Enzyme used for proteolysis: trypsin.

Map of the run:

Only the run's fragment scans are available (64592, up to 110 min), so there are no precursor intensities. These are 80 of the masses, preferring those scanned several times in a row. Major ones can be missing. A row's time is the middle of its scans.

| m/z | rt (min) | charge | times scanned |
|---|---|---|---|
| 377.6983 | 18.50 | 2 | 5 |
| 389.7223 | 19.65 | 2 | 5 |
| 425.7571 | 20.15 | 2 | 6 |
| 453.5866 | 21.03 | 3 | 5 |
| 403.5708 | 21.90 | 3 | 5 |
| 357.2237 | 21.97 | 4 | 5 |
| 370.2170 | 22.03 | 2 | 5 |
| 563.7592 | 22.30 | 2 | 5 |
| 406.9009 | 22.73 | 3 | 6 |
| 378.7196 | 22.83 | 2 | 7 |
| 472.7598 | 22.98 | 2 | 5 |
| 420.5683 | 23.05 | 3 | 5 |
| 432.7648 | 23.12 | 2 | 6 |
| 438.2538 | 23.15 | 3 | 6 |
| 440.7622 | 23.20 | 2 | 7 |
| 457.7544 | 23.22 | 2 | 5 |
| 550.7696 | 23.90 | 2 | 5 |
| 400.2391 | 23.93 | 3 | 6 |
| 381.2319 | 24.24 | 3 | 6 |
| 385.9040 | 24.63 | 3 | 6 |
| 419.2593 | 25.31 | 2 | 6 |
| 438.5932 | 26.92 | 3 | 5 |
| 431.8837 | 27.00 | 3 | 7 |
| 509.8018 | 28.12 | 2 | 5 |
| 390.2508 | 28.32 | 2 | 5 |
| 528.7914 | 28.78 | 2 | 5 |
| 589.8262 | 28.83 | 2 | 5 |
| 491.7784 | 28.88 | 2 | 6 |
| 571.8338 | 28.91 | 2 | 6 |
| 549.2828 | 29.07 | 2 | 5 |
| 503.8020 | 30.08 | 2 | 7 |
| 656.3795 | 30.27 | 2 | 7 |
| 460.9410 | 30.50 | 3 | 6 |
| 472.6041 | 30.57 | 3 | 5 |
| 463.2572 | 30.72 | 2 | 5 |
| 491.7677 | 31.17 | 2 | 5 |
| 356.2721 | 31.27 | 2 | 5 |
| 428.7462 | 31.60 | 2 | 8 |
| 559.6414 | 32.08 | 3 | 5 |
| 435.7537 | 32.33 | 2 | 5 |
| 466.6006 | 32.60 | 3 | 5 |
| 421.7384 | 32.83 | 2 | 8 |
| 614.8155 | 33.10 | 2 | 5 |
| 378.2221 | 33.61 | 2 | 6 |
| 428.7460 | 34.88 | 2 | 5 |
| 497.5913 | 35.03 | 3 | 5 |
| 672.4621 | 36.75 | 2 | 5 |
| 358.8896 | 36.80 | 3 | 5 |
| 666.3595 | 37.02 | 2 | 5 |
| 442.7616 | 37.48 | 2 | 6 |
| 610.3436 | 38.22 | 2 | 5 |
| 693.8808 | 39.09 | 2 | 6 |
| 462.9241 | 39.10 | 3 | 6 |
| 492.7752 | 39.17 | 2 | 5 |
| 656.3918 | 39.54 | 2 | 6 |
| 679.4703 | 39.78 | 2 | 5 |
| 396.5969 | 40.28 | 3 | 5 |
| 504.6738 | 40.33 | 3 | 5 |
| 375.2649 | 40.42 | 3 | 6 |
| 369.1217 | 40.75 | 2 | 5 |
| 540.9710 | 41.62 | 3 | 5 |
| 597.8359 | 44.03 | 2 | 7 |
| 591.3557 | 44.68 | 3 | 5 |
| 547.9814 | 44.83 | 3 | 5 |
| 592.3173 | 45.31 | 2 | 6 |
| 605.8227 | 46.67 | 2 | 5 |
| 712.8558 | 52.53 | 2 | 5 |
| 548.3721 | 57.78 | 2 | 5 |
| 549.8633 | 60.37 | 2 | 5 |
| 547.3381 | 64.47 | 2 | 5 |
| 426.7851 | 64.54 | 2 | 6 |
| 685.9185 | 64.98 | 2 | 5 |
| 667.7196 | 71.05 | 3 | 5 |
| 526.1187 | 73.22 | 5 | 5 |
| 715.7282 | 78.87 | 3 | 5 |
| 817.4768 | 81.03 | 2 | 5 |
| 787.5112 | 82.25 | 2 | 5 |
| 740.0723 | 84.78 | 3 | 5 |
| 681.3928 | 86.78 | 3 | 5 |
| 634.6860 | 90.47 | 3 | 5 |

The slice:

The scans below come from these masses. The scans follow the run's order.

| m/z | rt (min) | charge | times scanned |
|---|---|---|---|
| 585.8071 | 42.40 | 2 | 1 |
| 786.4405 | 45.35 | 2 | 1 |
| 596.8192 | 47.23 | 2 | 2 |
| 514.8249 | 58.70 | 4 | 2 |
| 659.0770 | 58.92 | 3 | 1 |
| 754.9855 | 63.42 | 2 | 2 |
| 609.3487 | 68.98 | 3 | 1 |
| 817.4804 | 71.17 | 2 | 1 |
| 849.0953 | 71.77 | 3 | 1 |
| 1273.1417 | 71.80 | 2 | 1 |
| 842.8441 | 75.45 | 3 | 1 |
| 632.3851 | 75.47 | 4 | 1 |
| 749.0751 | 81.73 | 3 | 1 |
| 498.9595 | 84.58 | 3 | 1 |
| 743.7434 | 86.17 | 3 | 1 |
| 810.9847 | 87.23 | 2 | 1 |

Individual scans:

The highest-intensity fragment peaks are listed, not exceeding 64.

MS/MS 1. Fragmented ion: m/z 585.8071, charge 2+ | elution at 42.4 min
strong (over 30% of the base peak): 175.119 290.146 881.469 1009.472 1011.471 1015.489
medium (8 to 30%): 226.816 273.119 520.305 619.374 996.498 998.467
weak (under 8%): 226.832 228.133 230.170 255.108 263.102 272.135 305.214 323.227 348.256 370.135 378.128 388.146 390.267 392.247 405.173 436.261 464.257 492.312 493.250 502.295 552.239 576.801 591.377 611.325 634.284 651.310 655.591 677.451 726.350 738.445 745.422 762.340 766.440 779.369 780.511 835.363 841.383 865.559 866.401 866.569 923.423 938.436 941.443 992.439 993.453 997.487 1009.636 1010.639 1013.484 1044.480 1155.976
Sequence: (tmtpro)-SQVFDDR (99%)
Annotation:
290.146	y2
175.119	y1
881.469	b5
520.305	b2
619.374	b3
273.119	y2-NH3
996.498	b6
392.247	b1
591.377	a3
766.440	b4
388.146	y3-NH3
305.214	intact tag
405.173	y3
552.239	y4
576.801	precursor-H2O^2+
502.295	b2-H2O
738.445	a4
651.310	y5
492.312	a2
779.369	y6
378.128	FDD internal
263.102	FD internal
762.340	y6-NH3
272.135	y2-H2O
228.133	QV internal
634.284	y5-NH3

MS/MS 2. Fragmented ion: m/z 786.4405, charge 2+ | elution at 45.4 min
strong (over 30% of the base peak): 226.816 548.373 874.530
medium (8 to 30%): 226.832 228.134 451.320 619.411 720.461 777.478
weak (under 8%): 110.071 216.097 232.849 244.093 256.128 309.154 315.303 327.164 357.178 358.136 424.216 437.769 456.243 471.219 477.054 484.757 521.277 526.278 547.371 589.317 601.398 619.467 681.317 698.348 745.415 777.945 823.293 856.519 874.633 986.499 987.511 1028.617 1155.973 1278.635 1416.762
Sequence: LNIDQNPGTAPK(tmtpro) (99%)
Annotation:
548.373	y2
874.530	y6
228.134	b2
619.411	y3
451.320	y1
777.478	y5
720.461	y4
471.219	NIDQ internal
358.136	DQN internal
856.519	y6-H2O
357.178	IDQ internal
456.243	b4
681.317	b6-NH3
327.164	PGTA internal
216.097	DQ-CO internal
244.093	DQ internal
437.769	y6^2+
256.128	PGT internal
601.398	y3-H2O
698.348	b6
424.216	PGTAP internal

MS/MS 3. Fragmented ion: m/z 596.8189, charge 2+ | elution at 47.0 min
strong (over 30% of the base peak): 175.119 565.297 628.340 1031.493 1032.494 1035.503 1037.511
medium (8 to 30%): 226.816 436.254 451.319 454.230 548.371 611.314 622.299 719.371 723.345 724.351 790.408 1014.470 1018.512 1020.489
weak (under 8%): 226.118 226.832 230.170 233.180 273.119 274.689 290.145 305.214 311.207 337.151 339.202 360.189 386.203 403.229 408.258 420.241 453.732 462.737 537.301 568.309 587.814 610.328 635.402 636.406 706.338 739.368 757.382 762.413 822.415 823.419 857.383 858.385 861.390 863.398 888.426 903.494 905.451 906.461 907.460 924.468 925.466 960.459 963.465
Sequence: (tmtpro)-MEPGALDR (99%)
Annotation:
628.340	y6
175.119	y1
565.297	b2
790.408	b5
436.254	b1
611.314	y6-NH3
1018.512	b7
454.230	PGALD internal
719.371	b4
273.119	y2-NH3
537.301	a2
757.382	y7
762.413	a5
305.214	intact tag
339.202	PGAL internal
408.258	a1
226.118	PGA internal
386.203	y3-NH3
903.494	b6
587.814	precursor-H2O^2+
290.145	y2
739.368	y7-H2O
610.328	y6-H2O
403.229	y3

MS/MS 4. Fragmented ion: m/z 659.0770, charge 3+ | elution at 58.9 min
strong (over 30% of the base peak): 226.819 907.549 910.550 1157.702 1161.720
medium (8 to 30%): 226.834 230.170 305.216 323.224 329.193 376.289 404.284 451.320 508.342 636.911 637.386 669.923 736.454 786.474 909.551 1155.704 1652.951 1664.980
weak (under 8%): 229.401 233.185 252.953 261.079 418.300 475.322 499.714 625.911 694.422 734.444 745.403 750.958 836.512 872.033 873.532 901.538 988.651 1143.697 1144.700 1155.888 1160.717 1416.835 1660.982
Sequence: (tmtpro)-VAFGGK(tmtpro)AVEGK(tmtpro) (99%)
Annotation:
404.284	b1
637.386	y3
451.320	y1
508.342	y2
376.289	a1
786.474	y10^2+
669.923	b8^2+
736.454	y4
305.216	intact tag
734.444	b9^2+
750.958	y9^2+
475.322	b2

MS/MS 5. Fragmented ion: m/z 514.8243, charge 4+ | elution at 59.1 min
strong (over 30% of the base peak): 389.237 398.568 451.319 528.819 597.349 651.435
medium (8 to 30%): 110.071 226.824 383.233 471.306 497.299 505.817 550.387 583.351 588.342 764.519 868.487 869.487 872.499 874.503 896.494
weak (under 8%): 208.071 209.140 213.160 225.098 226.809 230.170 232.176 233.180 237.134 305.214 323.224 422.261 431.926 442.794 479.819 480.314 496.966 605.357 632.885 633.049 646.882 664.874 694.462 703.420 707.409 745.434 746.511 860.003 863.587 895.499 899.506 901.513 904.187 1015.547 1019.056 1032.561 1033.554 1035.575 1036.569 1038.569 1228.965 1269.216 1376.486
Sequence: (tmtpro)-FK(tmtpro)GN(deam)HVLTVK(tmtpro) (99%)
Annotation:
528.819	b4^2+
398.568	b5^3+
597.349	b5^2+
451.319	y1
651.435	y3
550.387	y2
110.071	imm(H)
764.519	y4
471.306	b3^2+
588.342	b5-H2O^2+
442.794	b2^2+
305.214	intact tag
646.882	b6^2+
863.587	y5
213.160	VL internal
745.434	b8-NH3^2+
703.420	b7^2+
209.140	HV-CO internal
746.511	y4-H2O
237.134	HV internal
605.357	K(tmtpro)GN(deam) internal

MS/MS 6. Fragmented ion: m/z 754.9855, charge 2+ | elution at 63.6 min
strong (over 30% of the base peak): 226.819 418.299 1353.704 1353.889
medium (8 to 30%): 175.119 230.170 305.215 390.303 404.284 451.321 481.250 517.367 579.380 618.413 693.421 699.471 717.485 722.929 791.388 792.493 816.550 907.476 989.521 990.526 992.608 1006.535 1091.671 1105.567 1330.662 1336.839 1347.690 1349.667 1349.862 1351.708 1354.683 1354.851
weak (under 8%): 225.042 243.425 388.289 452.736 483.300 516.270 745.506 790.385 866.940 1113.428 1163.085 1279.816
Sequence: (tmtpro)-LVTVVNQK(tmtpro) (99%)
Annotation:
418.299	b1
693.421	y3
717.485	b4
451.321	y1
305.215	intact tag
517.367	b2
992.608	y6
816.550	b5
618.413	b3
1091.671	y7
792.493	y4
579.380	y2
390.303	a1
699.471	b4-H2O

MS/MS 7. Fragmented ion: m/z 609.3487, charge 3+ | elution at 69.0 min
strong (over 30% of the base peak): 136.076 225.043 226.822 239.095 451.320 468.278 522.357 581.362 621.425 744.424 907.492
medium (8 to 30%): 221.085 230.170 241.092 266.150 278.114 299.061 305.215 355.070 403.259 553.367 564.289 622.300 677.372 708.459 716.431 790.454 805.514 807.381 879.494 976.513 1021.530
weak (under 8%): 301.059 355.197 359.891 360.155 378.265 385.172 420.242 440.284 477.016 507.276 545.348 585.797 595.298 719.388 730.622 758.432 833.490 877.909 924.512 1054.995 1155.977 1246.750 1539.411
Sequence: (tmtpro)-YLYYNPSVAK(tmtpro) (99%)
Annotation:
522.357	y2
744.424	b3
581.362	b2
136.076	imm(Y)
451.320	y1
468.278	b1
621.425	y3
907.492	b4
1021.530	b5
708.459	y4
716.431	a3
805.514	y5
305.215	intact tag
879.494	a4
278.114	YN internal
403.259	y5^2+
553.367	a2
440.284	a1
355.197	PSVA internal

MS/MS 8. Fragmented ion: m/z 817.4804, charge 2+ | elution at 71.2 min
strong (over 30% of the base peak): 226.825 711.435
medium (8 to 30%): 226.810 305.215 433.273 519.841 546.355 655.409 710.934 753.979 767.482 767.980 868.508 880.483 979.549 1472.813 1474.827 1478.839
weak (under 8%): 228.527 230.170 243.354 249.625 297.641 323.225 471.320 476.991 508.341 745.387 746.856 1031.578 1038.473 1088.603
Sequence: (tmtpro)-QLGYNVFK(tmtpro)G (99%)
Annotation:
433.273	b1
880.483	b5
305.215	intact tag
546.355	b2
979.549	b6
655.409	y3
508.341	y2
1031.578	y6
1088.603	y7

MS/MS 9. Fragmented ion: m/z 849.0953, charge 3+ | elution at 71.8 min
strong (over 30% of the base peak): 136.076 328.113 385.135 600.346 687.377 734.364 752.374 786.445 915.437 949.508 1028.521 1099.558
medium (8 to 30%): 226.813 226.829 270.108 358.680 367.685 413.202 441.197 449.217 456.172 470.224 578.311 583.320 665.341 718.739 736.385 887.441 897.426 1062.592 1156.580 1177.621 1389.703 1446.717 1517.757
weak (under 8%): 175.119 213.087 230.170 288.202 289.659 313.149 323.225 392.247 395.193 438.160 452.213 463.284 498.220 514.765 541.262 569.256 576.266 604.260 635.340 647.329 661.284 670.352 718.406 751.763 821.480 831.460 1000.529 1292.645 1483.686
Sequence: (tmtpro)-SADSSYLAGPDDIYVSPSQIR (99%)
Annotation:
687.377	y6
949.508	y8
915.437	b6
752.374	b5
786.445	y7
1099.558	b8
1028.521	b7
734.364	b5-H2O
385.135	GPDD internal
600.346	y5
136.076	imm(Y)
328.113	PDD internal
578.311	b3
1446.717	y13
1156.580	b9
1389.703	y12
887.441	a6
1062.592	y9
897.426	b6-H2O
1177.621	y10
665.341	b4
1517.757	y14
270.108	GPD internal
583.320	y5-NH3
441.197	PDDI internal
1000.529	a7
213.087	PD internal
175.119	y1
1292.645	y11
670.352	y6-NH3
392.247	b1
313.149	PSQ internal
463.284	b2
647.329	b4-H2O
1483.686	b12
288.202	y2
604.260	PDDIY internal

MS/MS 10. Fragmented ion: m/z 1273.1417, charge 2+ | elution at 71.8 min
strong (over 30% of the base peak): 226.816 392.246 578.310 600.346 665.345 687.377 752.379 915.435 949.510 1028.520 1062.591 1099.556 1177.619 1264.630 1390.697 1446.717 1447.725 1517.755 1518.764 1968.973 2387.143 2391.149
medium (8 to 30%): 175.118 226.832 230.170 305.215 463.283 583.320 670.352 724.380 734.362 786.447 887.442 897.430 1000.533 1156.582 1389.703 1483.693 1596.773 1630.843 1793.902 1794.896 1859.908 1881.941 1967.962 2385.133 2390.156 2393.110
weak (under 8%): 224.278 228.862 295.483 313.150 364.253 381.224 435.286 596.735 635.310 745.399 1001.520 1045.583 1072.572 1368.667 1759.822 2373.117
Same neutral mass as scan 9, in a different charge state and at about the same time. Recurring here: that scan's y6, y7, y8, y9, y10, y12, y13 and y14.
Sequence: (tmtpro)-SADSSYLAGPDDIYVSPSQIR (99%)
Annotation:
578.310	b3
1062.591	y9
915.435	b6
1028.520	b7
1447.725	y13 13C
687.377	y6
1446.717	y13
1099.556	b8
1518.764	y14 13C
600.346	y5
1177.619	y10
1517.755	y14
392.246	b1
752.379	b5
1264.630	precursor-NH3^2+
665.345	b4
949.510	y8
1390.697	y12 13C
1389.703	y12
1156.582	b9
1630.843	y15
887.442	a6
463.283	b2
786.447	y7
897.430	b6-H2O
1483.693	b12
175.118	y1
734.362	b5-H2O
583.320	y5-NH3
670.352	y6-NH3
305.215	intact tag
1967.962	y18
1596.773	b13
1794.896	y16 13C
724.380	a5
1793.902	y16
1368.667	b11
313.150	PSQ internal
1759.822	b14
435.286	a2
364.253	a1

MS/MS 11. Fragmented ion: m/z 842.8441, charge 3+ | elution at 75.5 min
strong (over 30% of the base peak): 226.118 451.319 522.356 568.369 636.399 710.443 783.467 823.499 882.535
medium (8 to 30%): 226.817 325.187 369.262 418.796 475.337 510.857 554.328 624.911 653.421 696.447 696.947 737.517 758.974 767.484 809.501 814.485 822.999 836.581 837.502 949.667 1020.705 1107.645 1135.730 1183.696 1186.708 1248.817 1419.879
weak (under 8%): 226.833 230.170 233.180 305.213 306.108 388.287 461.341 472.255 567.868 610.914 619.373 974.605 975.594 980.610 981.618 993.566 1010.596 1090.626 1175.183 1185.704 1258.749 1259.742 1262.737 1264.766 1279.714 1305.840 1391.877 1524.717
Sequence: (tmtpro)-K(tmtpro)VLADIGNPQVFNAK(tmtpro) (99%)
Annotation:
568.369	b5^2+
710.443	b8^2+
783.467	y4
451.319	y1
636.399	y3
522.356	y2
882.535	y5
226.118	PQ internal
823.499	b10^2+ 13C
1107.645	y7
1419.879	b8
653.421	b7^2+
822.999	b10^2+
624.911	b6^2+
1135.730	b5
325.187	PQV internal
554.328	y7^2+
737.517	b1
814.485	b10-NH3^2+
475.337	b3^2+
836.581	b2
758.974	b9^2+
949.667	b3
418.796	b2^2+
1248.817	b6
1020.705	b4
369.262	b1^2+
510.857	b4^2+
305.213	intact tag
1305.840	b7
619.373	y3-NH3
1010.596	y6
472.255	PQVF internal
1090.626	y7-NH3
993.566	y6-NH3
1391.877	a8

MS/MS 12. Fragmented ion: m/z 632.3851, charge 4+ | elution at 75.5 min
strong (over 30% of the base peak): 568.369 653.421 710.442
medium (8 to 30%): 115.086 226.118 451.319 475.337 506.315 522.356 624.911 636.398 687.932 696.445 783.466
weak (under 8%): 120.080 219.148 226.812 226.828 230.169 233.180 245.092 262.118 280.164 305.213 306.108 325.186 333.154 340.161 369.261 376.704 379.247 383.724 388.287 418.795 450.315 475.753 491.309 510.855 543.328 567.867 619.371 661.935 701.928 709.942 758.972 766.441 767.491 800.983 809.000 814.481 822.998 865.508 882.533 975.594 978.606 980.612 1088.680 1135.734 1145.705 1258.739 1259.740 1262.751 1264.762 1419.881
The same neutral mass as scan 11, in a different charge state and at about the same time. Shared peaks include scan 11's b8^2+, b9^2+, b10^2+, y1, y2, y3, y4 and y5.
Sequence: (tmtpro)-K(tmtpro)VLADIGNPQVFNAK(tmtpro) (99%)
Annotation:
710.442	b8^2+
568.369	b5^2+
653.421	b7^2+
451.319	y1
226.118	PQ internal
522.356	y2
636.398	y3
783.466	y4
624.911	b6^2+
475.337	b3^2+
822.998	b10^2+
510.855	b4^2+
120.080	imm(F)
882.533	y5
418.795	b2^2+
619.371	y3-NH3
766.441	y4-NH3
325.186	PQV internal
758.972	b9^2+
701.928	b8-NH3^2+
305.213	intact tag
262.118	FN internal
814.481	b10-NH3^2+
865.508	y5-NH3
369.261	b1^2+
1419.881	b8
1135.734	b5
383.724	y4-NH3^2+
340.161	NPQ internal
333.154	FNA internal

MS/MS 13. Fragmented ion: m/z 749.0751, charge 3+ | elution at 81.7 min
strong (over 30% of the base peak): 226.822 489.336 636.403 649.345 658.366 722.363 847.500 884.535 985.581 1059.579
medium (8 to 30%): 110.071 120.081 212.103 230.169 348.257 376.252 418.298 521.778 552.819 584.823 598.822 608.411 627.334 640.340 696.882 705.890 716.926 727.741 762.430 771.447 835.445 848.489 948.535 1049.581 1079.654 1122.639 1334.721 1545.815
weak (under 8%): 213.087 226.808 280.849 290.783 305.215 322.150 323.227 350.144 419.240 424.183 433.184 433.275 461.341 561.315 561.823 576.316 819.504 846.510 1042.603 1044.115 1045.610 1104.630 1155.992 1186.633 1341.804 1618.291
Sequence: (tmtpro)-AIFPNPDHTLLPGM(ox)FVR (99%)
Annotation:
636.403	b3
658.366	y6-CH4SO
489.336	b2
985.581	y9-CH4SO
722.363	y6
847.500	b5
1059.579	b7
884.535	y8-CH4SO
649.345	b9^2+
376.252	b1
110.071	imm(H)
640.340	b9-H2O^2+
771.447	y7-CH4SO
948.535	y8
584.823	y10-H2O^2+
598.822	b8^2+
212.103	PN internal
835.445	y7
1122.639	y10-CH4SO
696.882	b10-H2O^2+
1334.721	y12-CH4SO
762.430	b11^2+
1049.581	y9
120.081	imm(F)
1545.815	y14-CH4SO
348.257	a1
608.411	a3
705.890	b10^2+
727.741	precursor-CH4SO^3+
305.215	intact tag
424.183	PNPD internal
561.315	y5-CH4SO
1186.633	y10
819.504	a5
213.087	PD internal
350.144	PDH internal
461.341	a2

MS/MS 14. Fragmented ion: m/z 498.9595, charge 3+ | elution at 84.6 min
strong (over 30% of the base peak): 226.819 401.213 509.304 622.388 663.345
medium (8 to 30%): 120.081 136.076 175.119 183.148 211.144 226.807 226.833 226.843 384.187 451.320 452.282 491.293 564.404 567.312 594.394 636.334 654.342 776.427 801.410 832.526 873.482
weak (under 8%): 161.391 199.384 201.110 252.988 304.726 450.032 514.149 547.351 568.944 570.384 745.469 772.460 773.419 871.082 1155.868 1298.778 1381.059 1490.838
Sequence: (tmtpro)-FGLPIYVPER (99%)
Annotation:
663.345	y5
622.388	b3
509.304	b2
401.213	y3
384.187	y3-NH3
776.427	y6
594.394	a3
183.148	LP-CO internal
873.482	y7
211.144	LP internal
452.282	b1
136.076	imm(Y)
175.119	y1
120.081	imm(F)
832.526	b5
491.293	b2-H2O
201.110	y3^2+

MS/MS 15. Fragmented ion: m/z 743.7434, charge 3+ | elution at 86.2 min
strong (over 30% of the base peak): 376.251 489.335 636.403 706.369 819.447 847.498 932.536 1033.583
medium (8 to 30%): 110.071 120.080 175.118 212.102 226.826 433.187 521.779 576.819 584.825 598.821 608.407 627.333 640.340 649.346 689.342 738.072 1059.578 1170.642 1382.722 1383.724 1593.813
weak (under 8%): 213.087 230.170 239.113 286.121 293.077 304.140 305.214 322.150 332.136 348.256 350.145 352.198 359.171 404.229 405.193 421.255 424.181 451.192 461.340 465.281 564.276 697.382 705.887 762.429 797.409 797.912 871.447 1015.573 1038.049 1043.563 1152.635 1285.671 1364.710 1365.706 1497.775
Compared with scan 13, this peptide measures about 16.00 Da lighter. Recurring here: scan 13's b2, b3, b5, b7, b8^2+, b9^2+, b10^2+ and b11^2+. Shifted by that mass: that scan's y6 to 706.369, y7 to 819.447, y8 to 932.536, y9 to 1033.583, y10 to 1170.642.
Sequence: (tmtpro)-AIFPNPDHTLLPGMFVR (99%)
Annotation:
706.369	y6
636.403	b3
489.335	b2
1033.583	y9
932.536	y8
847.498	b5
819.447	y7
376.251	b1
110.071	imm(H)
1170.642	y10
1059.578	b7
640.340	b9-H2O^2+
649.346	b9^2+
598.821	b8^2+
576.819	y10-H2O^2+
1383.724	y12 13C
212.102	PN internal
608.407	a3
120.080	imm(F)
689.342	y6-NH3
1382.722	y12
433.187	PGMF internal
175.118	y1
1593.813	y14
738.072	precursor-NH3^3+
239.113	HT internal
424.181	PNPD internal
350.145	PDH internal
1285.671	y11
461.340	a2
705.887	b10^2+
797.912	y14^2+ 13C
762.429	b11^2+
348.256	a1
1152.635	y10-H2O
286.121	PGM internal
564.276	PDHTL internal
797.409	y14^2+
451.192	PDHT internal
213.087	PD internal
465.281	HTLL internal
305.214	intact tag
1365.706	y12-NH3
421.255	y3
1364.710	y12-H2O
1015.573	y9-H2O
352.198	HTL internal
359.171	FPN internal
404.229	y3-NH3

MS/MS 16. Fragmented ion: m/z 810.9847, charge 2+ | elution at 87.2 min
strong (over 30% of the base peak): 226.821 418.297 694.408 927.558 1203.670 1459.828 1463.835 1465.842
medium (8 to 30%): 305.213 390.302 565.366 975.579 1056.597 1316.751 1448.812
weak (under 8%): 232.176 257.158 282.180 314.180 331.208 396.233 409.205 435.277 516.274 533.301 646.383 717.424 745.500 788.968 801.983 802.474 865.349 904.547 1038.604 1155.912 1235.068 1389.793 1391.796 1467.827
Sequence: (tmtpro)-IFEPLALTTGVR (99%)
Annotation:
927.558	y9
1203.670	y11
418.297	b1
694.408	b3
390.302	a1
565.366	b2
305.213	intact tag
1056.597	y10
975.579	b6
904.547	b5
533.301	y5
801.983	precursor-H2O^2+
802.474	precursor-NH3^2+
646.383	y6
257.158	y2-NH3
717.424	y7
331.208	y3
282.180	PLA internal
314.180	y3-NH3
516.274	y5-NH3

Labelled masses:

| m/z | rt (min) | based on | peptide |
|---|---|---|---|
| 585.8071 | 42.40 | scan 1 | (tmtpro)-SQVFDDR |
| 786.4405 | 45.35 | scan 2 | LNIDQNPGTAPK(tmtpro) |
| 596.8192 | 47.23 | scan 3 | (tmtpro)-MEPGALDR |
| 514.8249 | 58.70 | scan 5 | (tmtpro)-FK(tmtpro)GN(deam)HVLTVK(tmtpro) |
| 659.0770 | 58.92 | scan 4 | (tmtpro)-VAFGGK(tmtpro)AVEGK(tmtpro) |
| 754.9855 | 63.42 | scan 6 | (tmtpro)-LVTVVNQK(tmtpro) |
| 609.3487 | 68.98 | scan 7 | (tmtpro)-YLYYNPSVAK(tmtpro) |
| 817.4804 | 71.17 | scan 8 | (tmtpro)-QLGYNVFK(tmtpro)G |
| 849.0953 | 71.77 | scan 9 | (tmtpro)-SADSSYLAGPDDIYVSPSQIR |
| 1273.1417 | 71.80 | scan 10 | (tmtpro)-SADSSYLAGPDDIYVSPSQIR |
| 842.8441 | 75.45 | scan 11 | (tmtpro)-K(tmtpro)VLADIGNPQVFNAK(tmtpro) |
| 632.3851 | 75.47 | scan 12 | (tmtpro)-K(tmtpro)VLADIGNPQVFNAK(tmtpro) |
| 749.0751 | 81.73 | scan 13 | (tmtpro)-AIFPNPDHTLLPGM(ox)FVR |
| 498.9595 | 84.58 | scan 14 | (tmtpro)-FGLPIYVPER |
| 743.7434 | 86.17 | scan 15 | (tmtpro)-AIFPNPDHTLLPGMFVR |
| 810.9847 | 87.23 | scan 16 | (tmtpro)-IFEPLALTTGVR |